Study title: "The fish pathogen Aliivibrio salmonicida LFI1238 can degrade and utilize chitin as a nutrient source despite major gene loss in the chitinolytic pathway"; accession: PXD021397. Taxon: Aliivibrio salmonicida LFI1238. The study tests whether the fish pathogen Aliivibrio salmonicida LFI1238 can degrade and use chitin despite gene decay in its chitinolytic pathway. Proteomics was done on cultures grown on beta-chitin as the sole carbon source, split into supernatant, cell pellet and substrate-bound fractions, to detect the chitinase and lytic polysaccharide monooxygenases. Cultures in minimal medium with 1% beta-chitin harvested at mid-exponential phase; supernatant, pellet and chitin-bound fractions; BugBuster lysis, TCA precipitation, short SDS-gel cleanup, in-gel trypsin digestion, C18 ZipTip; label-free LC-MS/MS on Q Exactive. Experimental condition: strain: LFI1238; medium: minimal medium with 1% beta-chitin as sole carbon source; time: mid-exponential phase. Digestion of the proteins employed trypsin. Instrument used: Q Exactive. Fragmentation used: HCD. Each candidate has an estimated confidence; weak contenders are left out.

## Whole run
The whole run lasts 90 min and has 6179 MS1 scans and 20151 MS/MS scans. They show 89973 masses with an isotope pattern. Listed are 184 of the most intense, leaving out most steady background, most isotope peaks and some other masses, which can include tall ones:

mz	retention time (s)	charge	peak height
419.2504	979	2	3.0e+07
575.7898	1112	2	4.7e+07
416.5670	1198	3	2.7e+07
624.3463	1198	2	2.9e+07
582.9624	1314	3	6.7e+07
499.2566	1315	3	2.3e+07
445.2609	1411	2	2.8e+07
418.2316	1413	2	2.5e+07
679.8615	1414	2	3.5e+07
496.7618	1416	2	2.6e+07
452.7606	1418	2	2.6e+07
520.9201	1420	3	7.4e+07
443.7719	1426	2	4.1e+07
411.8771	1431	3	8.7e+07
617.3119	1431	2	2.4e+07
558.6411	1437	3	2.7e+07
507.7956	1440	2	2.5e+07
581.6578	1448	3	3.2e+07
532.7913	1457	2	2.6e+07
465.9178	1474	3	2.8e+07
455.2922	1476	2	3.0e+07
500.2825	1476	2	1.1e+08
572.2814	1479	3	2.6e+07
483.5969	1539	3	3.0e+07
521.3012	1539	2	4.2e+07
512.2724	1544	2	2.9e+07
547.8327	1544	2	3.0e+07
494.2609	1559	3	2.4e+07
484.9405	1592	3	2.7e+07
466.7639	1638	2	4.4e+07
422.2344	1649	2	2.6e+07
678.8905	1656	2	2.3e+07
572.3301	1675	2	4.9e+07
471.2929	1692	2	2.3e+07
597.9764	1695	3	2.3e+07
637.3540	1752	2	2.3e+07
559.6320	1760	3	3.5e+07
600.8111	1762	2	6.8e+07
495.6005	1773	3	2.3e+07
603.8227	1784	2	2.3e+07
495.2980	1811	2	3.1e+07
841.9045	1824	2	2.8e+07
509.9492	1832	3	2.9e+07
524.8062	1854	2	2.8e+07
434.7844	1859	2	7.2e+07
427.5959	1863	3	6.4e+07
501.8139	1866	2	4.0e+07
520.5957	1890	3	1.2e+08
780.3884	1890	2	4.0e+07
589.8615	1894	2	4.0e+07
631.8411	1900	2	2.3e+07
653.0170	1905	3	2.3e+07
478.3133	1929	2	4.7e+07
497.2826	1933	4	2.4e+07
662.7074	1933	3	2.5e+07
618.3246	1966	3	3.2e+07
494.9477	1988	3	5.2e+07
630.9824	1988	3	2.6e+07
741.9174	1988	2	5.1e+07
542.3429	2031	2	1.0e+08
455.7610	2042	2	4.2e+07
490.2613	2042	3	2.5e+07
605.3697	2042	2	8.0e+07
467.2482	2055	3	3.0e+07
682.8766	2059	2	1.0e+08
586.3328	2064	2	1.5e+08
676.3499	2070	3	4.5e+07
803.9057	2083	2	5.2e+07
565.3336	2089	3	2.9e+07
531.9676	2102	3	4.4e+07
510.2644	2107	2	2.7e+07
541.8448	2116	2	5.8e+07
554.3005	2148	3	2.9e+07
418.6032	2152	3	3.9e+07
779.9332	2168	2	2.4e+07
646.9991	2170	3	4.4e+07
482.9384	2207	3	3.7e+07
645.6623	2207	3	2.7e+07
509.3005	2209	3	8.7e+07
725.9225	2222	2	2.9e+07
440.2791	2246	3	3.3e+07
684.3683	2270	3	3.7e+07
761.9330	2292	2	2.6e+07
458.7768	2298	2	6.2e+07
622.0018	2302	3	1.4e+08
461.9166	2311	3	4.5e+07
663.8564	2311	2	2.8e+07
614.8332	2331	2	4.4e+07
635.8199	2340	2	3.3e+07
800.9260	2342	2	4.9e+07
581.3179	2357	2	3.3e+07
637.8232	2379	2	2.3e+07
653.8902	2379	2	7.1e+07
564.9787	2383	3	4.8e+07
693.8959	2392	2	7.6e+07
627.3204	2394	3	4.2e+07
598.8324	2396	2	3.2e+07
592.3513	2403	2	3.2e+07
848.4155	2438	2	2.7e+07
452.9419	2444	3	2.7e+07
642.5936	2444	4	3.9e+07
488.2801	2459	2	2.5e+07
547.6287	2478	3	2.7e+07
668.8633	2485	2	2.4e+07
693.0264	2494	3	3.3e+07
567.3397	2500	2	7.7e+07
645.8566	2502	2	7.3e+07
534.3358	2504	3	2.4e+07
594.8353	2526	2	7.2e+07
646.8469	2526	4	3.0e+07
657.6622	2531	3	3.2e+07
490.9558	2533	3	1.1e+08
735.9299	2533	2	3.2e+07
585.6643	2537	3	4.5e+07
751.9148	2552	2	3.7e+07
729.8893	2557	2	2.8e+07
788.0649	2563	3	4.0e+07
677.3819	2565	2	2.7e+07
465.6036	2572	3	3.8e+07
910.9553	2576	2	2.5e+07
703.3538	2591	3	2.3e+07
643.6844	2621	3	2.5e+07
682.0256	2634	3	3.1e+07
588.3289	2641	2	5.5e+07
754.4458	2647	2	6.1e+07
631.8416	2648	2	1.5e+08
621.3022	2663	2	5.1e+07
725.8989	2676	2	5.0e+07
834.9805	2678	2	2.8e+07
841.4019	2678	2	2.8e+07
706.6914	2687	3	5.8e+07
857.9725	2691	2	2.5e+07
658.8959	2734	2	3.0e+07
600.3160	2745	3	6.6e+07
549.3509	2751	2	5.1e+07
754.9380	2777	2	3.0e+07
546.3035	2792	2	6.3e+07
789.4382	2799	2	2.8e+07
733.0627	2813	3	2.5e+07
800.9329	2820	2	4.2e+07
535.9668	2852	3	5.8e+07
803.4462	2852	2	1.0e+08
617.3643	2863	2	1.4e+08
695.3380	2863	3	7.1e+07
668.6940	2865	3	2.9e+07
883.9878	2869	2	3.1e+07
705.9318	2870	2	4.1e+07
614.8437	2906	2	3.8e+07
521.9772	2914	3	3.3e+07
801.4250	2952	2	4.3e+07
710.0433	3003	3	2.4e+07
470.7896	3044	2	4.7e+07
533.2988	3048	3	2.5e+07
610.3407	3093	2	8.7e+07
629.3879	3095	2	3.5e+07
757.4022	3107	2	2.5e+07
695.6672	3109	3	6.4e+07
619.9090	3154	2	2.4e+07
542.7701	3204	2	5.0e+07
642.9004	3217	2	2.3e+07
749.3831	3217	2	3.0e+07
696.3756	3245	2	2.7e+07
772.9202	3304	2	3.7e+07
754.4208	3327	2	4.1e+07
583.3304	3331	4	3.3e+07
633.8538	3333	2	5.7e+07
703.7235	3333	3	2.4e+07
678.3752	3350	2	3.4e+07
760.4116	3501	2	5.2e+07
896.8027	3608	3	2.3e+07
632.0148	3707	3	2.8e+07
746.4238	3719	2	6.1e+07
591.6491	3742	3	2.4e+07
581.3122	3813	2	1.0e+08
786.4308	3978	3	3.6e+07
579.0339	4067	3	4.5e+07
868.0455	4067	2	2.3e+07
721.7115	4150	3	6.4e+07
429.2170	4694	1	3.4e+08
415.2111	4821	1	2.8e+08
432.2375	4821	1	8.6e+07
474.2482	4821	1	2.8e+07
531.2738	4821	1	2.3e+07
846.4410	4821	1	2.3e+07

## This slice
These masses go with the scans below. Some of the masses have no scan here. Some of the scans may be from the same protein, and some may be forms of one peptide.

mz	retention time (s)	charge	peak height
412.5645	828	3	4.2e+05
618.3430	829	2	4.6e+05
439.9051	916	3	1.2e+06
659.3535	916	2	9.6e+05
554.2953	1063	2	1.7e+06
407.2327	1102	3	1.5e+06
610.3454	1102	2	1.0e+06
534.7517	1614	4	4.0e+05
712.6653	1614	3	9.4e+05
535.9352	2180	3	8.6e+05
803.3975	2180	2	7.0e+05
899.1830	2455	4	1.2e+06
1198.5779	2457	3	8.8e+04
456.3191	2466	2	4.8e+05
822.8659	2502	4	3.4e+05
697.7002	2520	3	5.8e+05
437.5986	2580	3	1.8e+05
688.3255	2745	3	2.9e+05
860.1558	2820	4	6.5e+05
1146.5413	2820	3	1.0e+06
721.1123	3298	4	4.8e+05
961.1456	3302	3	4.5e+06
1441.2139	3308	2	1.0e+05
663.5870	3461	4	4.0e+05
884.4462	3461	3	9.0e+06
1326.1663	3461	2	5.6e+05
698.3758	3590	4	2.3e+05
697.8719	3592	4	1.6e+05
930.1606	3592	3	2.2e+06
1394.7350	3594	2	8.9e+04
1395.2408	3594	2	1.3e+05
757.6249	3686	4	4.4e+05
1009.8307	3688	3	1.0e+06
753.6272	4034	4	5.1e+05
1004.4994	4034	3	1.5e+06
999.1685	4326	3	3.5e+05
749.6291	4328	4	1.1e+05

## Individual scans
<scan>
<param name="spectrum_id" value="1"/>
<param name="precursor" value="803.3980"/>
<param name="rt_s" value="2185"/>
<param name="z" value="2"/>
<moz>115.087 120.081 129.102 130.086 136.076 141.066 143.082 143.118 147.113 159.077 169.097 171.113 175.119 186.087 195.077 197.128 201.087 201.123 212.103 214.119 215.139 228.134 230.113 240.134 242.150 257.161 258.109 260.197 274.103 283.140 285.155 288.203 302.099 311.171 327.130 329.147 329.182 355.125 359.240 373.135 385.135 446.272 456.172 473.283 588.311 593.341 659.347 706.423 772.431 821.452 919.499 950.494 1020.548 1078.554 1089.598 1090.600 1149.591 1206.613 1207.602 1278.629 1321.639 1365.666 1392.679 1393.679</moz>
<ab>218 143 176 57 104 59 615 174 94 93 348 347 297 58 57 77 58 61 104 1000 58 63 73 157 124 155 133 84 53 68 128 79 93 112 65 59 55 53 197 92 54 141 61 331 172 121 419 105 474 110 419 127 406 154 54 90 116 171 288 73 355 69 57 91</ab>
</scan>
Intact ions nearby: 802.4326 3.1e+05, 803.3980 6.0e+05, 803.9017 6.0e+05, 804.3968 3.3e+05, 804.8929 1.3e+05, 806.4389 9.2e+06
Best match: AAAADGETFLADNALR
Match probability: 99%
From: Peptidyl-prolyl cis-trans isomerase (fklB, B6ELM8)
Peak assignments:
b3: 214.119
b2: 143.082
y7: 772.431
y6: 659.347
y8: 919.499
y9: 1020.548
y12: 1321.639
y4: 473.283
y1: 175.119
a2: 115.087
y3: 359.240
y5: 588.311
y11: 1206.613
a4: 257.161
imm. F: 120.081
int AAD: 258.109
b4: 285.155
y10: 1149.591
int DGE: 302.099
int ADGE: 373.135
y13 isotope: 1393.679
y2: 288.203
int AAAD: 329.147
int NA: 186.087
y13: 1392.679

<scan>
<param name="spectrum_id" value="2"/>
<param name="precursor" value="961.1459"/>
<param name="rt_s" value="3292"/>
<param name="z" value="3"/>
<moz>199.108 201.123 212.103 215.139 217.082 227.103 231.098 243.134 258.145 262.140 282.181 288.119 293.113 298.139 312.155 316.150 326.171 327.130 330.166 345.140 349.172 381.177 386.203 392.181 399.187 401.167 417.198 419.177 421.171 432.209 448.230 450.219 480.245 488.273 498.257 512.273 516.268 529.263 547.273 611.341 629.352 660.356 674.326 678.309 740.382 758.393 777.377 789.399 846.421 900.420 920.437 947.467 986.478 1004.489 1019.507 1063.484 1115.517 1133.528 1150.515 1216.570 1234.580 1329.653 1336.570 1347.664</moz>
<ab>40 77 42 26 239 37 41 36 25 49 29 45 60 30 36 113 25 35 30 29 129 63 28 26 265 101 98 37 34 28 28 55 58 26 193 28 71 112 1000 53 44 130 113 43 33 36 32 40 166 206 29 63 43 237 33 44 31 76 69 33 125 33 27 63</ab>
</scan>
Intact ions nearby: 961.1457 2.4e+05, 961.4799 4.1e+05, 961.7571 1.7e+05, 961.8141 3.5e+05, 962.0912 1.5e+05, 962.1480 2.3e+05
Best match: SEVTVLESGLQYEVLTEGTGEIPTSDK
Match probability: 99%
From: Peptidyl-prolyl cis-trans isomerase (fklB, B6ELM8)
Peak assignments:
y5: 547.273
b4-18: 399.187
b2: 217.082
y10: 1004.489
b5-18: 498.257
y8: 846.421
y6: 660.356
y3: 349.172
y12: 1234.580
b3: 316.150
y5-18: 529.263
int PTSD: 401.167
b4: 417.198
int VT: 201.123
y11: 1133.528
b5: 516.268
y13: 1347.664
y9: 947.467
int YE: 293.113
y4: 450.219
b6-18: 611.341
y2: 262.140
int TEG: 288.119
b6: 629.352
y10-18: 986.478
int TE: 231.098
int PT: 199.108
y7: 789.399
int LE: 243.134
int EVT-18: 312.155
b7: 758.393
int QYE: 421.171
y13-18: 1329.653
b7-18: 740.382
y12-18: 1216.570
y11-18: 1115.517
b3-18: 298.139
int EVT: 330.166
int EGTG: 345.140
y4-18: 432.209
int SGLQ: 386.203
a5: 488.273
int YEV: 392.181
int LT: 215.139
int SGL: 258.145

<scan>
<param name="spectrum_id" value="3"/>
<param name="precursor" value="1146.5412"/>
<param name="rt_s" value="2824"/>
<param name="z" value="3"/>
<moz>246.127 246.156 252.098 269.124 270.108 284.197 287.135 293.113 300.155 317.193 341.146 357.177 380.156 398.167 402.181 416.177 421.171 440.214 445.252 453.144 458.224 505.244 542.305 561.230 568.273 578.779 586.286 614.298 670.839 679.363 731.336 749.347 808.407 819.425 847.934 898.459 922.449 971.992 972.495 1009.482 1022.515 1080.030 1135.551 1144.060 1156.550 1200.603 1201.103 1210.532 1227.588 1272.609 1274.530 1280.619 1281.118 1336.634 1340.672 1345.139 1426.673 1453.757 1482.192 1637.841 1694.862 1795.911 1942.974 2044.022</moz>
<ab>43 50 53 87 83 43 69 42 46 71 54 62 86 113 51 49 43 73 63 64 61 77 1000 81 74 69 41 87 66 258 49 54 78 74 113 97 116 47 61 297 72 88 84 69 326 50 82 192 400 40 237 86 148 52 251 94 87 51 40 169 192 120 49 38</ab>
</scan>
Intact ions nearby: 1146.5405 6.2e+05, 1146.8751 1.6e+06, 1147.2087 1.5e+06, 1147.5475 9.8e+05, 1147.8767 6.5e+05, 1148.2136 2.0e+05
Best match: AVEGTQYEC(+57.02)LQDTFTGPSLLAFSNEHPGAAAR
Match probability: 99%
From: Large ribosomal subunit protein uL10 (rplJ, B6ENR5)
Peak assignments:
y6: 542.305
y12: 1227.588
y11: 1156.550
y10: 1009.482
y7: 679.363
y13: 1340.672
y17: 1694.862
y16: 1637.841
y24^2+ isotope: 1281.118
y18: 1795.911
y9: 922.449
y17^2+: 847.934
y18^2+: 898.459
y25^2+: 1345.139
y21^2+: 1080.030
y26^2+: 1426.673
y12^2+: 614.298
int GTQ-18: 269.124
y24^2+: 1280.619
y22-17^2+: 1135.551
y23^2+ isotope: 1201.103
y8: 808.407
y10^2+: 505.244
y16^2+: 819.425
b6-18: 568.273
b5-18: 440.214
y20^2+: 1022.515
y3: 317.193
y11^2+: 578.779
y22^2+: 1144.060
int GTQ: 287.135
y13^2+: 670.839
int YEC(+57.02): 453.144
y5: 445.252
b4: 357.177
b5: 458.224
y19^2+ isotope: 972.495
b7: 749.347
y25-17^2+: 1336.634
int C(+57.02)LQ: 402.181
y14: 1453.757
y23^2+: 1200.603
y2: 246.156
int EGTQ: 416.177
b7-18: 731.336
y19: 1942.974
y19^2+: 971.992
b3: 300.155
int QYE: 421.171
int YE: 293.113
b6: 586.286
y27-17^2+: 1482.192
y20: 2044.022

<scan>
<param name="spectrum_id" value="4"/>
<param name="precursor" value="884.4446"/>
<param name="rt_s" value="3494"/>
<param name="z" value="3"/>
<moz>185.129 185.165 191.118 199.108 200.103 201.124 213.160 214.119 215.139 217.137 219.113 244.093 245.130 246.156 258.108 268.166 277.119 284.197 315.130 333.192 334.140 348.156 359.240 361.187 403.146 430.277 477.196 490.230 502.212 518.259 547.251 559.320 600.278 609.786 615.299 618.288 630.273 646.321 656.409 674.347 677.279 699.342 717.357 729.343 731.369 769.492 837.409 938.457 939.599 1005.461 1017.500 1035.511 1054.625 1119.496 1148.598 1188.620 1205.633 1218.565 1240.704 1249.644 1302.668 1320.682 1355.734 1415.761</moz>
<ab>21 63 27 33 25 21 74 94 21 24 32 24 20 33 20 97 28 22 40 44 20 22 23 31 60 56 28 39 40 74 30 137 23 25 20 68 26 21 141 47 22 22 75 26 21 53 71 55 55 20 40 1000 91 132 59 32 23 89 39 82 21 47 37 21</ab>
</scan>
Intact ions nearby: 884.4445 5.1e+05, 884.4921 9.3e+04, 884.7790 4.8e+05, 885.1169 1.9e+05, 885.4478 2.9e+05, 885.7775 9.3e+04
Best match: AAAFEGAVTDADVLATLPTYDEAIAR
Match probability: 99%
From: Large ribosomal subunit protein uL10 (rplJ, B6ENR5)
Peak assignments:
y9: 1035.511
y5: 559.320
b12: 1119.496
b3: 214.119
b13: 1218.565
y11: 1249.644
b8: 717.357
int VL: 213.160
y9^2+: 518.259
y7: 837.409
b7: 618.288
int VL-28: 185.165
int TDAD: 403.146
y10: 1148.598
y4: 430.277
y8: 938.457
y12: 1320.682
y6: 674.347
a4: 333.192
y9-18: 1017.500
b5: 490.230
y2: 246.156
int PT: 199.108
int AF: 219.113
b4: 361.187
b6: 547.251
int FE: 277.119
int PTYD: 477.196
int AF-28: 191.118
b7-18: 600.278
y3: 359.240
int AFE: 348.156
int VLA: 284.197
b8-18: 699.342
int PTYDEA: 677.279
y12-18: 1302.668
int LA: 185.129
y13-18: 1415.761
int VT: 201.124
int TL: 215.139
int FEG: 334.140
int EGA: 258.108

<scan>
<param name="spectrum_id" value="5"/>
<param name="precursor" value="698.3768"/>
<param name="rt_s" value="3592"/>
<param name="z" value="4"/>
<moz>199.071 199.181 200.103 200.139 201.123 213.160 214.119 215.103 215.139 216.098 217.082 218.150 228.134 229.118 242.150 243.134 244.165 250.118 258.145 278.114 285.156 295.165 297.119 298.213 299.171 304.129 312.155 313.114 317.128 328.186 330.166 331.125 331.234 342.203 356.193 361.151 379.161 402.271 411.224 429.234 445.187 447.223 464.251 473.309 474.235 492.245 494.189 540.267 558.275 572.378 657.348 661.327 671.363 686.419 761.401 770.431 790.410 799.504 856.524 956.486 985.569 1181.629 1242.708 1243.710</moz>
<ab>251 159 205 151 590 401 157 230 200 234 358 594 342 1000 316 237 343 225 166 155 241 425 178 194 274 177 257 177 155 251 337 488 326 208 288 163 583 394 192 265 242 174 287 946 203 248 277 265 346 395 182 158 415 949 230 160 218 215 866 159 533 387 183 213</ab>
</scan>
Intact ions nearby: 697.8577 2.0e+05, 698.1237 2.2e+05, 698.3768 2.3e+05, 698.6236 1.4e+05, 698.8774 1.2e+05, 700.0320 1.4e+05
Best match: ASYGIGLQMGQQLAQSGLEGLNVAAIAK picked at isotope +2
Match probability: 90%
From: Peptidyl-prolyl cis-trans isomerase (fklB, B6ELM8)
Peak assignments:
y7: 686.419
y5: 473.309
y9: 856.524
y2: 218.150
y2-17: 201.123
b4: 379.161
y10: 985.569
y6: 572.378
y4: 402.271
int GIG: 228.134
y3: 331.234
int VAA: 242.150
int NVAA: 356.193
a5: 464.251
int GLQ: 299.171
b5: 492.245
int QMGQ: 445.187
int GLN: 285.156
b8: 790.410
y8: 799.504
y13 isotope: 1243.710
b5-18: 474.235
y13: 1242.708
b3-18: 304.129
int SGL: 258.145
b4-18: 361.151
int QMG: 317.128
y2-18: 200.139

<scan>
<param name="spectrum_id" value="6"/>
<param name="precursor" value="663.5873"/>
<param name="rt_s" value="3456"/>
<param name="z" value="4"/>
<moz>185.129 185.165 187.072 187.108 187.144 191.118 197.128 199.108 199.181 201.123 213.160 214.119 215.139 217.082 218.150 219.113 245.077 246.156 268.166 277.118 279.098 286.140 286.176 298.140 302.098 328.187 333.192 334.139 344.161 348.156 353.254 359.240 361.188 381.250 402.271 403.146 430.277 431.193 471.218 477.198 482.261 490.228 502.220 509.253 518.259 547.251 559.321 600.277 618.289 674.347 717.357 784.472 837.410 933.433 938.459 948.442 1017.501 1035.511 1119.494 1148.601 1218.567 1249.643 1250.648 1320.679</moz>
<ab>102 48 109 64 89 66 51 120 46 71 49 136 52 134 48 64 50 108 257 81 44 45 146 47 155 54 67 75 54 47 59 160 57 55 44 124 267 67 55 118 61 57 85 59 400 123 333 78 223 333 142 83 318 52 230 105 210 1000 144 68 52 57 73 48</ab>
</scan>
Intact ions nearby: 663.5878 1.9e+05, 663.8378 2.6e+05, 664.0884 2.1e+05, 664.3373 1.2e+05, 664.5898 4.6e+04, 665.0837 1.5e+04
Same neutral mass as scan 4, in a different charge state. The peaks in common include that scan's y6, y7, y8, y9, y9^2+, y10, y11 and y12.
Best match: AAAFEGAVTDADVLATLPTYDEAIAR
Match probability: 99%
From: Large ribosomal subunit protein uL10 (rplJ, B6ENR5)
Peak assignments:
y9: 1035.511
y9^2+: 518.259
y5: 559.321
y6: 674.347
y7: 837.410
y4: 430.277
int LAT-18: 268.166
y8: 938.459
b7: 618.289
y9-18: 1017.501
y3: 359.240
int DAD: 302.098
int LAT: 286.176
b12: 1119.494
b8: 717.357
b3: 214.119
int TD: 217.082
int TDAD: 403.146
b6: 547.251
int PT: 199.108
int PTYD: 477.198
int EG: 187.072
y2: 246.156
int LA: 185.129
int TL-28: 187.144
int FE: 277.118
b7-18: 600.277
int FEG: 334.139
y11 isotope: 1250.648
int VT: 201.123
y10: 1148.601
a4: 333.192
int AF-28: 191.118
int AF: 219.113
y9-18^2+: 509.253
y11: 1249.643
b4: 361.188
b5: 490.228
int DVL: 328.187
b10: 933.433
int TL: 215.139
b13: 1218.567
int TL-18: 197.128
int DE: 245.077
int VL: 213.160
y12: 1320.679
int VL-28: 185.165
int AFE: 348.156
int ADV: 286.140
int YD: 279.098

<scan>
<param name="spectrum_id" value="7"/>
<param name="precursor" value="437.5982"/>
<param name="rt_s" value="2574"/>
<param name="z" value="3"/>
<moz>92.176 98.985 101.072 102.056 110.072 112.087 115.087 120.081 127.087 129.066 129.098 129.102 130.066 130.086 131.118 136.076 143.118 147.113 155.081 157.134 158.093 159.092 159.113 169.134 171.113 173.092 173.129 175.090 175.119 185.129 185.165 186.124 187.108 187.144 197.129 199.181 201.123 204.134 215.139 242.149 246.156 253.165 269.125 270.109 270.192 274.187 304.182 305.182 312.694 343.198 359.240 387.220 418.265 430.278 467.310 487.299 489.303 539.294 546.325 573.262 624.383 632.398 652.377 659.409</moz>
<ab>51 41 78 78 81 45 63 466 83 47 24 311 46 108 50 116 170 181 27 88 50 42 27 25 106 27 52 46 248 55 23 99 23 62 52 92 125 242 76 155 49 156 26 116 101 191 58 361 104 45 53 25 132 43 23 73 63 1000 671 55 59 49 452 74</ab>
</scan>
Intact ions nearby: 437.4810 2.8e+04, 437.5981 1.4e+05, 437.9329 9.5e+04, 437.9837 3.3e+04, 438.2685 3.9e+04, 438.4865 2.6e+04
Best match: LRPGDILGALTGK
Match probability: 99%
From: ATP-independent RNA helicase (DEAD/DEAH box helicase) (dbpA, B6EQC8)
Peak assignments:
b5: 539.294
y6: 546.325
b6: 652.377
y3: 305.182
y1-18: 129.102
b3-18^2+: 175.119
y2: 204.134
y1: 147.113
int LG-28: 143.118
b2-17: 253.165
int LGA: 242.149
y4: 418.265
y4-17^2+: 201.123
int PGD: 270.109
y1-17: 130.086
int LG: 171.113
b2: 270.192
y2-18: 186.124
int AL-28: 157.134
b2-17^2+: 127.087
int GA-28: 101.072
int LT: 215.139
y7: 659.409
y5: 489.303
int LT-28: 187.144
a6: 624.383
int AL: 185.129
int LT-18: 197.129
int GA: 129.066
int GALT: 343.198
imm. R-17: 112.087
int PG: 155.081
y2-17: 187.108

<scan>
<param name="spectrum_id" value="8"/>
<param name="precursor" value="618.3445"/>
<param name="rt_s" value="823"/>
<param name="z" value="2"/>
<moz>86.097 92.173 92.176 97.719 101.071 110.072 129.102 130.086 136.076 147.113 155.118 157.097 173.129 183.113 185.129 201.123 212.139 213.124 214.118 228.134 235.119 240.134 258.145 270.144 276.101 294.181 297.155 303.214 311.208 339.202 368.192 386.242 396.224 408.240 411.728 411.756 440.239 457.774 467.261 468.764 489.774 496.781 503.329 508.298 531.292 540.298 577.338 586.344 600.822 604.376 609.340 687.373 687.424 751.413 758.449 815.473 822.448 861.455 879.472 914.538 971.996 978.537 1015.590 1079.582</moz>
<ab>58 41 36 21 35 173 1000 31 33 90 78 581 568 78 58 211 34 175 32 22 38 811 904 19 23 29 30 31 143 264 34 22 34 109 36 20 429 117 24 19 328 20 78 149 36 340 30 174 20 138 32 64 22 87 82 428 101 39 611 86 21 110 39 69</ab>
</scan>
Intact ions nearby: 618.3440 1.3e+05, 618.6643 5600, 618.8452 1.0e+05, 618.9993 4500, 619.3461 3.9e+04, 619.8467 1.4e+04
Best match: GVTVGAM(+15.99)TSLRK
Match probability: 99%
From: Large ribosomal subunit protein uL10 (rplJ, B6ENR5)
Peak assignments:
a2: 129.102
b3: 258.145
b3-18: 240.134
y8: 879.472
b2: 157.097
int VT-28: 173.129
y8^2+: 440.239
y8-64: 815.473
y10^2+: 540.298
y9^2+: 489.774
b4-18: 339.202
int VT: 201.123
parent-64^2+: 586.344
y10-64^2+: 508.298
y5: 604.376
y9-64^2+: 457.774
y9: 978.537
y8-64^2+: 408.240
y7: 822.448
y1: 147.113
y6: 751.413
y9-64: 914.538
y7-64: 758.449
int VT-18: 183.113
y4: 503.329
y10: 1079.582
imm. L/I: 86.097
y8-18: 861.455
y10-64: 1015.590
y7^2+: 411.728
y10-18^2+: 531.292
b5-18: 396.224
parent-18^2+: 609.340
y1-17: 130.086
y2: 303.214
b6-18: 467.261
int GAM(+15.99): 276.101
int VGA: 228.134

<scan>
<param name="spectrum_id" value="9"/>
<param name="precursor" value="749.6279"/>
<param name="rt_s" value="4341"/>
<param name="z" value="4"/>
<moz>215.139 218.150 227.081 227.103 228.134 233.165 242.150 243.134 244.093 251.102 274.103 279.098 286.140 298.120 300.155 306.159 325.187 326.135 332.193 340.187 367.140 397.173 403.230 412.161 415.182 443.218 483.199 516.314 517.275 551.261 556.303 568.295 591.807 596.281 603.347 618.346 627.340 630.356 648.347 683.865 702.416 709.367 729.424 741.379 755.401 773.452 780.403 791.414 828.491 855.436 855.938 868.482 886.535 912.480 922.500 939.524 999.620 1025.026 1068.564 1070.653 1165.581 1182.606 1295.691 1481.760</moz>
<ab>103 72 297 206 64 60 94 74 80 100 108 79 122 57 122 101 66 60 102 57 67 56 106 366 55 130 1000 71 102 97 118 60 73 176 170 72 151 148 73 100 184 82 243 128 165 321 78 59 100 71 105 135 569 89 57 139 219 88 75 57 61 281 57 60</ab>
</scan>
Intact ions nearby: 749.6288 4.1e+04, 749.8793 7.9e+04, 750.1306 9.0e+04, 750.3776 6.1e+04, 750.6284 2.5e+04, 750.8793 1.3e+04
Best match: GIATSLTGDMPEIEVDAINEALQALHMR
Match probability: 99%
From: Peptidyl-prolyl cis-trans isomerase (fklB, B6ELM8)
Peak assignments:
y10: 1182.606
y6: 755.401
y5: 627.340
y8: 939.524
y7: 868.482
y3: 443.218
y13^2+: 741.379
int VDA: 286.140
int DAI: 300.155
y4: 556.303
int TGD: 274.103
y15^2+ isotope: 855.938
y2: 306.159
y12^2+: 683.865
b3: 242.150
y18^2+: 1025.026
y9: 1068.564
y10^2+: 591.807
y11^2+: 648.347
y15^2+: 855.436
b4-18: 325.187
y10-17: 1165.581
y13: 1481.760
int PEIEV: 568.295
int PEI: 340.187
y8-17: 922.500
y11: 1295.691
int EVDA: 415.182

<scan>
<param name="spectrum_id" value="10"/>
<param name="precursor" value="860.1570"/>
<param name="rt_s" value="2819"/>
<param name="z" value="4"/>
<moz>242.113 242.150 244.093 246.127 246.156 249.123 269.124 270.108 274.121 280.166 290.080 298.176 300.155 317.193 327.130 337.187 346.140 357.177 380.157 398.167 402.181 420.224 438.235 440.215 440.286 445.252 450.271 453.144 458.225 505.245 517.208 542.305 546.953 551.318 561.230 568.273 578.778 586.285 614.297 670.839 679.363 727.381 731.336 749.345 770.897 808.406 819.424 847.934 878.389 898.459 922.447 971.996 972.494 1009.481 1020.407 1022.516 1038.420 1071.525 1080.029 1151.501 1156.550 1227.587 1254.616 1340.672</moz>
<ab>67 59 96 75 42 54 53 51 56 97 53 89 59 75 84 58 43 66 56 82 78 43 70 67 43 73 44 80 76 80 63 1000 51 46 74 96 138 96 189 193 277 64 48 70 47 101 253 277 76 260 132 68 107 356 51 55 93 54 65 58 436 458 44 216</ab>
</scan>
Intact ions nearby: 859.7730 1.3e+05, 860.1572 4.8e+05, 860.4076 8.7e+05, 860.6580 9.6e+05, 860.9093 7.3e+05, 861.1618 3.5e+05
The same neutral mass as scan 3, in a different charge state and at about the same time. Shared peaks include that scan's y13, y13^2+, y16^2+, y17^2+, y18^2+, y19^2+, y20^2+ and y21^2+.
Best match: AVEGTQYEC(+57.02)LQDTFTGPSLLAFSNEHPGAAAR
Match probability: 99%
From: Large ribosomal subunit protein uL10 (rplJ, B6ENR5)
Peak assignments:
y6: 542.305
y12: 1227.587
y11: 1156.550
y10: 1009.481
y17^2+: 847.934
y7: 679.363
y18^2+: 898.459
y16^2+: 819.424
y13: 1340.672
y13^2+: 670.839
y12^2+: 614.297
y11^2+: 578.778
y9: 922.447
y19^2+ isotope: 972.494
y8: 808.406
int PSL-18: 280.166
b6: 586.285
int QD: 244.093
b6-18: 568.273
b9: 1038.420
int PSL: 298.176
y10^2+: 505.245
int YEC(+57.02): 453.144
int C(+57.02)LQ: 402.181
b5: 458.225
b8: 878.389
y3: 317.193
int C(+57.02)L-28: 246.127
y5: 445.252
b7: 749.345
y19^2+: 971.996
b5-18: 440.215
int GPS: 242.113
b4: 357.177
y21^2+: 1080.029
y14^2+: 727.381
int C(+57.02)LQD: 517.208
b3: 300.155
int LQ: 242.150
b10: 1151.501
int C(+57.02)L: 274.121
y20^2+: 1022.516
int TF: 249.123
y21-17^2+: 1071.525
int EC(+57.02): 290.080
b9-18: 1020.407
b7-18: 731.336
y15^2+: 770.897
y2: 246.156

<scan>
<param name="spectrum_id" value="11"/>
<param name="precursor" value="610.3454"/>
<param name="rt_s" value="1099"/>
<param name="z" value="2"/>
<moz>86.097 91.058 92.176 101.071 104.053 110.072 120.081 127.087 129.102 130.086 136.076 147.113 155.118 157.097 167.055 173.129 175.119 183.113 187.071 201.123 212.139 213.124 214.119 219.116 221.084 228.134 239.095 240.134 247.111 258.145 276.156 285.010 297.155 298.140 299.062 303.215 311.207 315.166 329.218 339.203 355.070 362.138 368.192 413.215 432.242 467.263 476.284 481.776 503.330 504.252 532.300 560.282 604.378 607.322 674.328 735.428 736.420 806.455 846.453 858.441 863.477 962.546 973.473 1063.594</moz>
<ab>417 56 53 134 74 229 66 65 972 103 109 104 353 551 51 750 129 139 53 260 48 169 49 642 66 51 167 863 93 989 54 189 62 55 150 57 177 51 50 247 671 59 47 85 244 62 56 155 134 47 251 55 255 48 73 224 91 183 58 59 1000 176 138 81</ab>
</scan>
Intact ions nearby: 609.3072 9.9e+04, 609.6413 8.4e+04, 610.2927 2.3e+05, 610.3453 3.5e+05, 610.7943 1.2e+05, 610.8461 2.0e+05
Compared with scan 8, this peptide measures about 16.00 Da lighter. The peaks in common include that scan's b2, b3, y1, y2, y4 and y5. Moved by the same mass, divided by the ion's charge: that scan's y7 to 806.455, y8 to 863.477, y8^2+ to 432.242, y9 to 962.546, y9^2+ to 481.776.
Best match: GVTVGAMTSLRK
Match probability: 99%
From: Large ribosomal subunit protein uL10 (rplJ, B6ENR5)
Peak assignments:
y8: 863.477
b3: 258.145
a2: 129.102
b3-18: 240.134
int VT-28: 173.129
b2: 157.097
imm. L/I: 86.097
int VT: 201.123
y5: 604.378
y10^2+: 532.300
b4-18: 339.203
y8^2+: 432.242
y7: 806.455
y9: 962.546
y9^2+: 481.776
int VT-18: 183.113
y4: 503.330
y1: 147.113
y1-17: 130.086
y10: 1063.594
imm. M: 104.053
b6-18: 467.263
y8-17: 846.453
y2: 303.215
int VGA: 228.134
Probable second peptide in the scan: M(+15.99)VDALNFHEK (2+), giving b2 247.111, y2 276.156, b3 362.138, y3 413.215, y4 560.282, y5 674.328, y7 858.441, y8 973.473

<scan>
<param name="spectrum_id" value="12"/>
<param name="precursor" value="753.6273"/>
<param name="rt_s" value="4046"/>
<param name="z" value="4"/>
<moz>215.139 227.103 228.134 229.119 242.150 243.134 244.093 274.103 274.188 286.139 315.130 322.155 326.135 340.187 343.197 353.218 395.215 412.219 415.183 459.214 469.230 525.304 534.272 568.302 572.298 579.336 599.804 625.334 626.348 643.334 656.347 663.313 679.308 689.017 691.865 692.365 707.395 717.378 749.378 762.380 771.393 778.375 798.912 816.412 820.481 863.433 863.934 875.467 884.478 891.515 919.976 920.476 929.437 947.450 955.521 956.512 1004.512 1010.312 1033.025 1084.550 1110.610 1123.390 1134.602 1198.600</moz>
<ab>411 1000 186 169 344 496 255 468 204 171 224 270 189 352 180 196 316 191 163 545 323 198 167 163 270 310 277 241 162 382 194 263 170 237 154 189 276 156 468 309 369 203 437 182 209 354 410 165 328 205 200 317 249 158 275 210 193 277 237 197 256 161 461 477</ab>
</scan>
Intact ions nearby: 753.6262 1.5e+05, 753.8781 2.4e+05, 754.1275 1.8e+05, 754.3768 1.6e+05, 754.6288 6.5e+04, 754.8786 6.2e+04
Compared with scan 9, this peptide measures about 16.00 Da heavier. Shared peaks include scan 9's b3. Shifted by that mass: scan 9's y2 to 322.155, y3 to 459.214, y4 to 572.298, y5 to 643.334, y6 to 771.393.
Best match: GIATSLTGDMPEIEVDAINEALQALHM(+15.99)R
Match probability: 99%
From: Peptidyl-prolyl cis-trans isomerase (fklB, B6ELM8)
Peak assignments:
int PE: 227.103
y3: 459.214
int EI: 243.134
y10: 1198.600
int TGD: 274.103
y13^2+: 749.378
y10-64: 1134.602
y14^2+: 798.912
int LT: 215.139
y15^2+ isotope: 863.934
y5: 643.334
y6: 771.393
y15^2+: 863.433
int PEI: 340.187
b3: 242.150
y7: 884.478
int PEIE: 469.230
y16^2+ isotope: 920.476
y3-64: 395.215
y5-64: 579.336
y10^2+: 599.804
y6-64: 707.395
y8: 955.521
y2: 322.155
y4: 572.298
int NE: 244.093
b10-18: 929.437
y18^3+: 689.017
y18^2+: 1033.025
int NEA: 315.130
y7-64: 820.481
y8-64: 891.515
y16^2+: 919.976
b6-18: 525.304
y9: 1084.550
y11^2+: 656.347
b5-18: 412.219
y12^2+ isotope: 692.365
int IN: 228.134
b9: 816.412
b4: 343.197
int VDA: 286.139
int EV: 229.119
y9-17^2+: 534.272
int EVDA: 415.183
int PEIEV: 568.302
b7-18: 626.348
b10: 947.450
y13-64^2+: 717.378
y12^2+: 691.865

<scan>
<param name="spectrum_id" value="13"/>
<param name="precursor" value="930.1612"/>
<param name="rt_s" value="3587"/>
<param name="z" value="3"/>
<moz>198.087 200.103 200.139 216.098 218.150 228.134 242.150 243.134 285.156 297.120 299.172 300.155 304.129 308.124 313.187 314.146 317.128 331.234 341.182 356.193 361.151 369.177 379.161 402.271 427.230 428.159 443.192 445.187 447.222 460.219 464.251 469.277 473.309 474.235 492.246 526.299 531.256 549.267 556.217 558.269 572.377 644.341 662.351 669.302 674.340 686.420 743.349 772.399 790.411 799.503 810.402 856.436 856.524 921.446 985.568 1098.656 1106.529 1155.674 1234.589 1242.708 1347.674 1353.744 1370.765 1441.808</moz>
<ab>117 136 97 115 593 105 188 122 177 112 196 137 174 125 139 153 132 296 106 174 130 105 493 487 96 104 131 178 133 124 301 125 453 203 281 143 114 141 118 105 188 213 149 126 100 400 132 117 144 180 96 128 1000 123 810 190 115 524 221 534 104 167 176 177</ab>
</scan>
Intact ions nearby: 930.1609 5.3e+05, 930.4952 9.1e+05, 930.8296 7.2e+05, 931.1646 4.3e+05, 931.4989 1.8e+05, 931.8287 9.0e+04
Best match: ASYGIGLQMGQQLAQSGLEGLNVAAIAK
Match probability: 99%
From: Peptidyl-prolyl cis-trans isomerase (fklB, B6ELM8)
Peak assignments:
y9: 856.524
y10: 985.568
y2: 218.150
y13: 1242.708
y12: 1155.674
b4: 379.161
y4: 402.271
y5: 473.309
y7: 686.420
a5: 464.251
y3: 331.234
b5: 492.246
b12: 1234.589
b7-18: 644.341
b5-18: 474.235
int GLQ: 299.172
y11: 1098.656
int LQ: 242.150
y6: 572.377
y8: 799.503
int QMGQ: 445.187
y15: 1441.808
int GLN: 285.156
y14: 1370.765
int NVAA: 356.193
b3-18: 304.129
y14-17: 1353.744
int GQQ: 314.146
b7: 662.351
b8: 790.411
b6: 549.267
int QLA: 313.187
int GLE: 300.155
int AQ: 200.103
int QMG: 317.128
b4-18: 361.151
int SYG: 308.124
b9: 921.446
int LE: 243.134
int QS-18: 198.087
b8-18: 772.399
int QS: 216.098
b11: 1106.529
b6-18: 531.256
int LN: 228.134
b13: 1347.674
y2-18: 200.139
int GQQL: 427.230

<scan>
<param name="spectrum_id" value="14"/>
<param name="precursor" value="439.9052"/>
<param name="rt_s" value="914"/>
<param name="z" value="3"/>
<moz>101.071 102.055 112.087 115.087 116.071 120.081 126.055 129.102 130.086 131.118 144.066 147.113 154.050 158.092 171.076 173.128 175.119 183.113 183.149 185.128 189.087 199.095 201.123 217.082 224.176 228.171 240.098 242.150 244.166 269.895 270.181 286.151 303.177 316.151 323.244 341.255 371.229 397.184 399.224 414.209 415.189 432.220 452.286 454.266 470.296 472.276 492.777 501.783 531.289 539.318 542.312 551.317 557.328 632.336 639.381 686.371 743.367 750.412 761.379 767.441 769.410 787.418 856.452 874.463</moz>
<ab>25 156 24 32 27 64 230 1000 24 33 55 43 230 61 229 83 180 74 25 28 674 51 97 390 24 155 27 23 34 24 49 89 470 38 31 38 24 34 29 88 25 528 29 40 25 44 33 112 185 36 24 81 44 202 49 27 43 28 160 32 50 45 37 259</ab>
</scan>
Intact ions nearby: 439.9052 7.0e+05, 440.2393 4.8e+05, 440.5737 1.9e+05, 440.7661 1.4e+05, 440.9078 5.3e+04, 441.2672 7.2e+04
Best match: SEVKLETVEQR
Match probability: 99%
From: Peptidyl-prolyl cis-trans isomerase (fklB, B6ELM8)
Peak assignments:
a2: 189.087
y3: 432.220
y2: 303.177
b2: 217.082
y7: 874.463
y5: 632.336
y4: 531.289
y1: 175.119
y6: 761.379
imm. E: 102.055
int VK: 228.171
y8^2+: 501.783
int TV: 201.123
y2-17: 286.151
y3-18: 414.209
int TV-28: 173.128
y9^2+: 551.317
int TV-18: 183.113
y1-17: 158.092
b7-18: 769.410
b7: 787.418
b5: 557.328
int KLET: 472.276
y6-18: 743.367
b3: 316.151
int VKL: 341.255
y7-18: 856.452
b5-18: 539.318
y8-18^2+: 492.777
b6: 686.371
int EVKL: 470.296
imm. Q: 101.071
y3-17: 415.189
int KLE: 371.229
imm. R-17: 112.087
y9-18^2+: 542.312

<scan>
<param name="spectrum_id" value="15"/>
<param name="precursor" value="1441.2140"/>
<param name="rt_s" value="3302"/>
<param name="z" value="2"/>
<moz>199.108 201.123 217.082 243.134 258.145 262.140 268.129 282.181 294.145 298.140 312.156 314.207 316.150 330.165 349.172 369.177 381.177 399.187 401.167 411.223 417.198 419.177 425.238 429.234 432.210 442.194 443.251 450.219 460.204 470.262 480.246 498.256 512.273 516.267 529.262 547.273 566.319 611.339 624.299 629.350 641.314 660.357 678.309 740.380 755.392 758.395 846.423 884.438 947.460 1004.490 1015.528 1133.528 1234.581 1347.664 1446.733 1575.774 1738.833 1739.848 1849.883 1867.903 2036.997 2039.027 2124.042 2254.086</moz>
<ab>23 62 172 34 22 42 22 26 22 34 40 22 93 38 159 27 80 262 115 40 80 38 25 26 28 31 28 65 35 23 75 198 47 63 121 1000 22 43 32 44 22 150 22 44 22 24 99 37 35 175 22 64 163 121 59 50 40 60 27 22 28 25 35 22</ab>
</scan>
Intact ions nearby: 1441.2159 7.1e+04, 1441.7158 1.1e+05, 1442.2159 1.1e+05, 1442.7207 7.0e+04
Same neutral mass as scan 2, at another charge and at about the same time. Recurring here: that scan's y5, y6, y8, y9, y10, y11, y12 and y13.
Best match: SEVTVLESGLQYEVLTEGTGEIPTSDK
Match probability: 99%
From: Peptidyl-prolyl cis-trans isomerase (fklB, B6ELM8)
Peak assignments:
y5: 547.273
b4-18: 399.187
b5-18: 498.256
y10: 1004.490
b2: 217.082
y12: 1234.581
y3: 349.172
y6: 660.357
y13: 1347.664
y5-18: 529.262
int PTSD: 401.167
y8: 846.423
b3: 316.150
b4: 417.198
y4: 450.219
y11: 1133.528
b5: 516.267
int VT: 201.123
y16 isotope: 1739.848
y14: 1446.733
y15: 1575.774
b7-18: 740.380
b6: 629.350
b6-18: 611.339
y2: 262.140
int EVT-18: 312.156
y16: 1738.833
int EVT: 330.165
b9-18: 884.438
y9: 947.460
y20: 2124.042
int LE: 243.134
b3-18: 298.140
int TVLE: 443.251
y4-18: 432.210
y19: 2036.997
y17-17: 1849.883
int EVTV: 429.234
b7: 758.395
int PT: 199.108
int SGL: 258.145
int TVL: 314.207
b10: 1015.528

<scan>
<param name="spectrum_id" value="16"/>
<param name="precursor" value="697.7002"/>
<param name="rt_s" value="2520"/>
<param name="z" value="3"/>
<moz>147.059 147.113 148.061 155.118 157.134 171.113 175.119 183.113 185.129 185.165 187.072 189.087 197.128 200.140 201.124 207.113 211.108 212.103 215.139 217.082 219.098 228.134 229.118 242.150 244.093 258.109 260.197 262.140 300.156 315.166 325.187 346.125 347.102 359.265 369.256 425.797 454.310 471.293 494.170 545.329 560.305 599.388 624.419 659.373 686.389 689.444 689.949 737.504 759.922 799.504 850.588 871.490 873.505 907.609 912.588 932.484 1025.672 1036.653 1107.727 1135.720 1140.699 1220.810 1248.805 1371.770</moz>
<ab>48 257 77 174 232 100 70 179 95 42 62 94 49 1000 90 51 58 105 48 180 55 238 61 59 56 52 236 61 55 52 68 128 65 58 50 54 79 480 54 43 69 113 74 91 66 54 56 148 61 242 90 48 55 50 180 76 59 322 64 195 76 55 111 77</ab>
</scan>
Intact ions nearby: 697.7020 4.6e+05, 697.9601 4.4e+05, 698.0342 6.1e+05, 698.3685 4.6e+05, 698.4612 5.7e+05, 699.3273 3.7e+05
Best match: no reliable match

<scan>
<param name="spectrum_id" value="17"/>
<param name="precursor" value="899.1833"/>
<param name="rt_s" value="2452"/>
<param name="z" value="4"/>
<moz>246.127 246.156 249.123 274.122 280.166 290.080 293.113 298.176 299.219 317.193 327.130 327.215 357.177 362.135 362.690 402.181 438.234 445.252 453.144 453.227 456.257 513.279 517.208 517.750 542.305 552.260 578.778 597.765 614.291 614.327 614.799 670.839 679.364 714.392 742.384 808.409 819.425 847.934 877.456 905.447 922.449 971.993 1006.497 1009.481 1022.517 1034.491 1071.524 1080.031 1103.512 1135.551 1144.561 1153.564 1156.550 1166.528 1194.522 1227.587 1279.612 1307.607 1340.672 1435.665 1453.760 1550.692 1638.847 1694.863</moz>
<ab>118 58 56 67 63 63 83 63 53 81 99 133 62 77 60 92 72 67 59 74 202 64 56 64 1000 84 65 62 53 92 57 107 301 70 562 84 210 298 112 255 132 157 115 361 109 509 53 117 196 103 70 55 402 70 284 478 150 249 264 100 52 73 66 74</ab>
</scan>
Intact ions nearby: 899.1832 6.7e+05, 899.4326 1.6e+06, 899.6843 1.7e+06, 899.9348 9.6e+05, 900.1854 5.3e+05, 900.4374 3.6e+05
Against scan 3, this peptide measures about 156.10 Da heavier. Shared peaks include scan 3's y13^2+, y14, y16^2+, y17, y17^2+, y19^2+, y20^2+ and y21^2+. Shifted by that mass: scan 3's b3 to 456.257 (b4 here), b4 to 513.279 (b5 here), b5 to 614.327 (b6 here), b6 to 742.384 (b7 here), b7 to 905.447 (b8 here).
Best match: RAVEGTQYEC(+57.02)LQDTFTGPSLLAFSNEHPGAAAR
Match probability: 99%
From: Large ribosomal subunit protein uL10 (rplJ, B6ENR5)
Peak assignments:
y6: 542.305
b7: 742.384
b9: 1034.491
y12: 1227.587
y11: 1156.550
y10: 1009.481
y7: 679.364
y17^2+: 847.934
b10: 1194.522
y13: 1340.672
b8: 905.447
b11: 1307.607
y16^2+: 819.425
b4: 456.257
y19^2+: 971.993
a11: 1279.612
b3: 327.215
y9: 922.449
int C(+57.02)L-28: 246.127
y21^2+: 1080.031
a9: 1006.497
a8: 877.456
y20^2+: 1022.517
y13^2+: 670.839
y22-17^2+: 1135.551
b12: 1435.665
int C(+57.02)LQ: 402.181
b6: 614.327
y8: 808.409
int YE: 293.113
y3: 317.193
b8^2+: 453.227
y17: 1694.863
b13: 1550.692
a10: 1166.528
a7: 714.392
int C(+57.02)L: 274.122
y5: 445.252
y11^2+: 578.778
b9^2+: 517.750
b5: 513.279
int PSL-18: 280.166
int EC(+57.02): 290.080
int PSL: 298.176
b10^2+: 597.765
int LQD: 357.177
b7-18^2+: 362.690
int YEC(+57.02): 453.144
y2: 246.156
int TF: 249.123
int C(+57.02)LQD: 517.208
y12^2+: 614.291
a3: 299.219
y21-17^2+: 1071.524
y14: 1453.760

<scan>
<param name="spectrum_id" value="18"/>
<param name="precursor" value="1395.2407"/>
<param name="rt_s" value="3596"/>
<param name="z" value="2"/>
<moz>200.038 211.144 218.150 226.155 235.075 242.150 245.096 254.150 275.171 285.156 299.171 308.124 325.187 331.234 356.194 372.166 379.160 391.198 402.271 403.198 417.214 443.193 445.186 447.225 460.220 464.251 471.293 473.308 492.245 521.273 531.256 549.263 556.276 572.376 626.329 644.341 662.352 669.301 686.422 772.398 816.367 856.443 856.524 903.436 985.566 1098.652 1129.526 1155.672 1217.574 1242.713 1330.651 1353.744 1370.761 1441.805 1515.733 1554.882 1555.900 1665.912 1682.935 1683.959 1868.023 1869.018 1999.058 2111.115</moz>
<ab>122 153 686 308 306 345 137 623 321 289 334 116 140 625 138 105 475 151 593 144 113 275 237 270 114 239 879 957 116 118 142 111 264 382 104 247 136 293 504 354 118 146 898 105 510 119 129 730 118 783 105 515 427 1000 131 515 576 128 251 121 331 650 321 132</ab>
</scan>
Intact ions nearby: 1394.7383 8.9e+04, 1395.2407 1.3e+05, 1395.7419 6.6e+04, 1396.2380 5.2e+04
Best match: ASYGIGLQMGQQLAQSGLEGLNVAAIAK picked at isotope +1
Match probability: 99%
From: Peptidyl-prolyl cis-trans isomerase (fklB, B6ELM8)
Peak assignments:
y15: 1441.805
y5: 473.308
y9: 856.524
y13: 1242.713
y12: 1155.672
y2: 218.150
y19 isotope: 1869.018
y3: 331.234
y4: 402.271
y14-17: 1353.744
y16: 1554.882
y10: 985.566
y7: 686.422
b4: 379.160
y14: 1370.761
y6: 572.376
b8-18: 772.398
int LQ: 242.150
int GLQ: 299.171
y19: 1868.023
y20: 1999.058
int GLN: 285.156
y17: 1682.935
b7-18: 644.341
a5: 464.251
int QMGQ: 445.186
int YGIG: 391.198
b6-18: 531.256
int NVAA: 356.194
b7: 662.352
y17-17: 1665.912
y11: 1098.652
a6: 521.273
b5: 492.245
int SYG: 308.124
b6: 549.263
b9-18: 903.436
b13-17: 1330.651

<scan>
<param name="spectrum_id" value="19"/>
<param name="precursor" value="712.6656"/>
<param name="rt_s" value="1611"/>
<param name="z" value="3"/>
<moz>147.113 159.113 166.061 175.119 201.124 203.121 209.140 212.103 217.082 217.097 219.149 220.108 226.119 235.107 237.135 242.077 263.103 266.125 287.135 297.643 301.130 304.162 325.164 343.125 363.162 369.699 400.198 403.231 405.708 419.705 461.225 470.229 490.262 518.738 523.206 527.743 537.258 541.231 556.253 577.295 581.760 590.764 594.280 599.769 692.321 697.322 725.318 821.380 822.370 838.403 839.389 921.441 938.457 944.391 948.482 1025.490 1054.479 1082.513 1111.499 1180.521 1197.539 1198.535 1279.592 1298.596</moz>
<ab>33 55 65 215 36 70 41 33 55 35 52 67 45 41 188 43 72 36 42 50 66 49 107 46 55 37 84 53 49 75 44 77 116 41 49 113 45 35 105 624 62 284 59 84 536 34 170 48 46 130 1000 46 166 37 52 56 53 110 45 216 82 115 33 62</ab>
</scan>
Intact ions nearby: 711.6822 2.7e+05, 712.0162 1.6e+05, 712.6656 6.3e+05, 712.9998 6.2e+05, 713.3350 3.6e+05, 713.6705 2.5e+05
Best match: VHYHGMLTDGSVFDSSVER
Match probability: 99%
From: Peptidyl-prolyl cis-trans isomerase (fklB, B6ELM8)
Peak assignments:
y7: 839.389
y5: 577.295
y6: 692.321
b11-18^2+: 590.764
b11-18: 1180.521
y1: 175.119
b2: 237.135
b6: 725.318
y8: 938.457
b7: 838.403
y4: 490.262
b11: 1198.535
b9^2+: 527.743
y10: 1082.513
b10^2+: 556.253
b3: 400.198
b11^2+: 599.769
y11: 1197.539
b8^2+: 470.229
b7^2+: 419.705
int FD: 263.103
int HY: 301.130
y12: 1298.596
b5: 594.280
y9: 1025.490
b6^2+: 363.162
int TD: 217.082
b9: 1054.479
y3: 403.231
b5^2+: 297.643
y2: 304.162
y7-18: 821.380
b8-18: 921.441
y7-17: 822.370
b10: 1111.499
b4: 537.258
b8-18^2+: 461.225
y2-17: 287.135
a2: 209.140
int FD-28: 235.107
b9-18^2+: 518.738
a6: 697.322
b12-18: 1279.592

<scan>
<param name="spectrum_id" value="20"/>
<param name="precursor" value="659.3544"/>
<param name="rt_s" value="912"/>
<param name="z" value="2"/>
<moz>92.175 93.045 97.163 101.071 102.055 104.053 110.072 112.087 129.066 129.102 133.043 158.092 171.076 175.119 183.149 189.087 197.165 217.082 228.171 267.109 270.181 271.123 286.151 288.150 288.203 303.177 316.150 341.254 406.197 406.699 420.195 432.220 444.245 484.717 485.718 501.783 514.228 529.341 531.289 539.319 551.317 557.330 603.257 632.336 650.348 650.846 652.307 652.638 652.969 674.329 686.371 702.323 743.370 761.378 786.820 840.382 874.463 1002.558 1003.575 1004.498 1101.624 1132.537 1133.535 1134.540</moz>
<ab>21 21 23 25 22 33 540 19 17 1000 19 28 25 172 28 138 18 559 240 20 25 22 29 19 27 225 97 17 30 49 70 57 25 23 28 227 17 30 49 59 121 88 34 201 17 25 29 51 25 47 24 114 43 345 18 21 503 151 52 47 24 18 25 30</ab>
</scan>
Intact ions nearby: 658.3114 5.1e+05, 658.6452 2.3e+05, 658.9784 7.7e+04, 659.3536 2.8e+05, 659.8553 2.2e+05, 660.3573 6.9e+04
Same neutral mass as scan 14, at another charge and at about the same time. Recurring here: that scan's y2, y3, y4, y5, y6, y7, y8^2+ and y9^2+.
Best match: SEVKLETVEQR
Match probability: 99%
From: Peptidyl-prolyl cis-trans isomerase (fklB, B6ELM8)
Peak assignments:
b2: 217.082
y7: 874.463
y6: 761.378
int VK: 228.171
y8^2+: 501.783
y2: 303.177
y5: 632.336
y1: 175.119
y8: 1002.558
a2: 189.087
y9^2+: 551.317
b3: 316.150
b5: 557.330
b5-18: 539.319
y3: 432.220
y4: 531.289
y6-18: 743.370
y2-17: 286.151
y1-17: 158.092
parent-17^2+: 650.846
b4: 444.245
imm. Q: 101.071
b6: 686.371
y9: 1101.624
imm. E: 102.055
imm. R-17: 112.087
parent-18^2+: 650.348
int VKL: 341.254

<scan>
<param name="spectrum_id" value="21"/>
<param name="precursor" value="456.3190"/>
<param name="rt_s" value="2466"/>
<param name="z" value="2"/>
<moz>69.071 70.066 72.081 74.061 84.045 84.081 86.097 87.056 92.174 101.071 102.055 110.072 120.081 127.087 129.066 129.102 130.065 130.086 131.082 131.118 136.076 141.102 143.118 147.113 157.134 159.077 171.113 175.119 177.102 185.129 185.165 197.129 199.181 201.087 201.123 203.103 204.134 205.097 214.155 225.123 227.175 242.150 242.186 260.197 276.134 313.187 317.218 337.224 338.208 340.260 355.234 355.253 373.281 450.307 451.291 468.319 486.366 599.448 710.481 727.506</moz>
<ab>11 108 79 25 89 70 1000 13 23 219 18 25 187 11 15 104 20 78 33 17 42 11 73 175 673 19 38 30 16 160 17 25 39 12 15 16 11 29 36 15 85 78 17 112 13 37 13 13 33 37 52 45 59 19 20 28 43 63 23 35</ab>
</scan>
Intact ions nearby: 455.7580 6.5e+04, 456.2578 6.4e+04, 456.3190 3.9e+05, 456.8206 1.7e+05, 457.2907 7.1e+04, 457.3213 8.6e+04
Best match: ALQILLLK
Match probability: 99%
From: ATP-independent RNA helicase (DEAD/DEAH box helicase) (dbpA, B6EQC8)
Peak assignments:
imm. L/I: 86.097
a2: 157.134
imm. Q: 101.071
y1: 147.113
b2: 185.129
y2: 260.197
y1-18: 129.102
imm. Q-17: 84.045
int IL: 227.175
y1-17: 130.086
int LQ: 242.150
imm. K-17: 84.081
y5: 599.448
y3: 373.281
int LQI: 355.234
y4: 486.366
int IL-28: 199.181
int ILL: 340.260
b3: 313.187
int LQ-28: 214.155
y6: 727.506
int LQIL: 468.319
y6-17: 710.481
y2-18: 242.186

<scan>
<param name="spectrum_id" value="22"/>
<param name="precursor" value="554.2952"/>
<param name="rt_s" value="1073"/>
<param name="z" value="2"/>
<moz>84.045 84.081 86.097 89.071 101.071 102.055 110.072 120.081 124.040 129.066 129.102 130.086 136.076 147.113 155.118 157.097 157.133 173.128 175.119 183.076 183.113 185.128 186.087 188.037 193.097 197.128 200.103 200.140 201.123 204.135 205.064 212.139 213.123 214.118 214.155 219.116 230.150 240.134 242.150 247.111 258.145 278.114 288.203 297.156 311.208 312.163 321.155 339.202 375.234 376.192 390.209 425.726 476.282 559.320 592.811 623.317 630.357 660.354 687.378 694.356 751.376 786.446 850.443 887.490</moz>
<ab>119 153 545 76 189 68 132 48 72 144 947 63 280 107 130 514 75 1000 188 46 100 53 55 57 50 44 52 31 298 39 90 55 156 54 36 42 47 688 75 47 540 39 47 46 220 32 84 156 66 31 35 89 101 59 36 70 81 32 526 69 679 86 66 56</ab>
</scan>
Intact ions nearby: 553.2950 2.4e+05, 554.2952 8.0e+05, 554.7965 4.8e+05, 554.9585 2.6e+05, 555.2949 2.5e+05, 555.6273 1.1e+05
Against scan 8, the neutral mass is about 128.10 Da lighter. The peaks in common include that scan's b2 and b3. Moved by the same mass: scan 8's y2 to 175.119 (y1 here), y4 to 375.234 (y3 here), y5 to 476.282 (y4 here), y6 to 623.317 (y5 here), y7 to 694.356 (y6 here).
Best match: GVTVGAM(+15.99)TSLR
Match probability: 99%
From: Large ribosomal subunit protein uL10 (rplJ, B6ENR5)
Peak assignments:
int VT-28: 173.128
a2: 129.102
b3-18: 240.134
y7: 751.376
imm. L/I: 86.097
b3: 258.145
y7-64: 687.378
b2: 157.097
int VT: 201.123
int GA-28: 101.071
y1: 175.119
b4-18: 339.202
int GA: 129.066
y4: 476.282
int VT-18: 183.113
y8^2+: 425.726
y8-64: 786.446
y6-64: 630.357
y5: 623.317
y6: 694.356
y8: 850.443
y3: 375.234
y5-64: 559.320
y9-64: 887.490
a3: 230.150
y2: 288.203
y5^2+: 312.163
y7^2+: 376.192

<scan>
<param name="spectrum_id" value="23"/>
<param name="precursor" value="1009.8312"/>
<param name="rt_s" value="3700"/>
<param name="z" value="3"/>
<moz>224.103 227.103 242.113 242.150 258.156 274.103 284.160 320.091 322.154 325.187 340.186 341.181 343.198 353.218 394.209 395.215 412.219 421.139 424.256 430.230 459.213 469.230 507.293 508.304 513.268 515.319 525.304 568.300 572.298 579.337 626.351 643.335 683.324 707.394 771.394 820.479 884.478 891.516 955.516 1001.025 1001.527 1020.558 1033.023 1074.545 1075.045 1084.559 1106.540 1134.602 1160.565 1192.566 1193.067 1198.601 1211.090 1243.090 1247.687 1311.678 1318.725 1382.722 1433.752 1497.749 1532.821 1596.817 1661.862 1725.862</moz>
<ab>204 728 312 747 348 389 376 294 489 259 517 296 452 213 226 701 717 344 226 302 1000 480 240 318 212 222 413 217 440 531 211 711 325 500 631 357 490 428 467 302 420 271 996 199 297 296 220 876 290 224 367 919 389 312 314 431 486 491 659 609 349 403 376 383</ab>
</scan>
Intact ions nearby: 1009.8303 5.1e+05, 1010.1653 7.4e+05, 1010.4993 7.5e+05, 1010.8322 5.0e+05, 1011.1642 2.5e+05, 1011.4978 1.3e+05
Against scan 12, the neutral mass is about 15.99 Da heavier. Recurring here: that scan's y4, y5, y6, y7, y8, y9, y10 and y18^2+.
Best match: GIATSLTGDM(+15.99)PEIEVDAINEALQALHM(+15.99)R
Match probability: 99%
From: Peptidyl-prolyl cis-trans isomerase (fklB, B6ELM8)
Peak assignments:
y3: 459.213
y18^2+: 1033.023
y10: 1198.601
y10-64: 1134.602
b3: 242.150
int PE: 227.103
b5-18: 412.219
y5: 643.335
y3-64: 395.215
y13-64: 1433.752
y6: 771.394
y13: 1497.749
y5-64: 579.337
int PEI: 340.186
y6-64: 707.394
y12: 1382.722
y7: 884.478
y2: 322.154
y12-64: 1318.725
int PEIE: 469.230
y8: 955.516
b4: 343.198
y4: 572.298
y11: 1311.678
y8-64: 891.516
y18-64^2+ isotope: 1001.527
b6-18: 525.304
y14: 1596.817
int TGD: 274.103
y22-64^2+: 1211.090
y15: 1725.862
y15-64: 1661.862
y21^2+ isotope: 1193.067
y7-64: 820.479
y14-64: 1532.821
y2-64: 258.156
int TGDM(+15.99): 421.139
int PEIEVD: 683.324
y11-64: 1247.687
y22^2+: 1243.090
y18-64^2+: 1001.025
b5: 430.230
y19-64^2+ isotope: 1075.045
y9: 1084.559
int GDM(+15.99): 320.091
y21-64^2+: 1160.565
y9-64: 1020.558
b4-18: 325.187
y21^2+: 1192.566
y19^2+: 1106.540
int PEIEV: 568.300
b7-18: 626.351
y19-64^2+: 1074.545

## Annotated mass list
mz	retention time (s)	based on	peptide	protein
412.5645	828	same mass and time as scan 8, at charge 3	GVTVGAM(+15.99)TSLRK	rplJ
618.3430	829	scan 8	GVTVGAM(+15.99)TSLRK	rplJ
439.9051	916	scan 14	SEVKLETVEQR	fklB
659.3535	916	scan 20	SEVKLETVEQR	fklB
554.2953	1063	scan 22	GVTVGAM(+15.99)TSLR	rplJ
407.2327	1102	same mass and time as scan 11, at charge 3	GVTVGAMTSLRK	rplJ
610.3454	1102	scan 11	GVTVGAMTSLRK	rplJ
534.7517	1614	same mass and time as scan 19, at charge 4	VHYHGMLTDGSVFDSSVER	fklB
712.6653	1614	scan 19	VHYHGMLTDGSVFDSSVER	fklB
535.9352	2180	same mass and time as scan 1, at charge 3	AAAADGETFLADNALR	fklB
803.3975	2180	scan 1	AAAADGETFLADNALR	fklB
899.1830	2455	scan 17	RAVEGTQYEC(+57.02)LQDTFTGPSLLAFSNEHPGAAAR	rplJ
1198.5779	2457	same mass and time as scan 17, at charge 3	RAVEGTQYEC(+57.02)LQDTFTGPSLLAFSNEHPGAAAR	rplJ
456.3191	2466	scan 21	ALQILLLK	dbpA
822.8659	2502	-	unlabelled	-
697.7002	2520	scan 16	unlabelled	-
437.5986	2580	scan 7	LRPGDILGALTGK	dbpA
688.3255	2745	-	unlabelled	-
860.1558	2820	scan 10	AVEGTQYEC(+57.02)LQDTFTGPSLLAFSNEHPGAAAR	rplJ
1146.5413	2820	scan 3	AVEGTQYEC(+57.02)LQDTFTGPSLLAFSNEHPGAAAR	rplJ
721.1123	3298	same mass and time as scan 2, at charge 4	SEVTVLESGLQYEVLTEGTGEIPTSDK	fklB
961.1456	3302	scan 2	SEVTVLESGLQYEVLTEGTGEIPTSDK	fklB
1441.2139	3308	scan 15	SEVTVLESGLQYEVLTEGTGEIPTSDK	fklB
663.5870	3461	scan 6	AAAFEGAVTDADVLATLPTYDEAIAR	rplJ
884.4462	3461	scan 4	AAAFEGAVTDADVLATLPTYDEAIAR	rplJ
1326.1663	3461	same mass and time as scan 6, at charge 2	AAAFEGAVTDADVLATLPTYDEAIAR	rplJ
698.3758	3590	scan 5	ASYGIGLQMGQQLAQSGLEGLNVAAIAK picked at isotope +2	fklB
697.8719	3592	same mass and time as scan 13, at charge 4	ASYGIGLQMGQQLAQSGLEGLNVAAIAK	fklB
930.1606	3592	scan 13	ASYGIGLQMGQQLAQSGLEGLNVAAIAK	fklB
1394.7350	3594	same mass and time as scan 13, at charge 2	ASYGIGLQMGQQLAQSGLEGLNVAAIAK	fklB
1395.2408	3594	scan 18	ASYGIGLQMGQQLAQSGLEGLNVAAIAK picked at isotope +1	fklB
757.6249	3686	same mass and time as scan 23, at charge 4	GIATSLTGDM(+15.99)PEIEVDAINEALQALHM(+15.99)R	fklB
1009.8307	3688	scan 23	GIATSLTGDM(+15.99)PEIEVDAINEALQALHM(+15.99)R	fklB
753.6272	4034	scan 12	GIATSLTGDMPEIEVDAINEALQALHM(+15.99)R	fklB
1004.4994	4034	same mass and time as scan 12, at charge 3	GIATSLTGDMPEIEVDAINEALQALHM(+15.99)R	fklB
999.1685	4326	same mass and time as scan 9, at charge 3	GIATSLTGDMPEIEVDAINEALQALHMR	fklB
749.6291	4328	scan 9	GIATSLTGDMPEIEVDAINEALQALHMR	fklB

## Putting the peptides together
- Scans 1, 2, 5, 9, 12, 13, 14, 15, 18, 19, 20 and 23: 6 peptides of Peptidyl-prolyl cis-trans isomerase (fklB, B6ELM8). These scans cover residues 2-68, 79-121 and 125-143 of its 206 residues.
- Scans 3, 4, 6, 8, 10, 11, 17 and 22: 5 peptides of Large ribosomal subunit protein uL10 (rplJ, B6ENR5). These scans cover residues 32-43, 62-94 and 110-135 of its 164 residues.
- Scans 7 and 21: 2 peptides of ATP-independent RNA helicase (DEAD/DEAH box helicase) (dbpA, B6EQC8). These scans cover residues 233-240 and 399-411 of its 462 residues.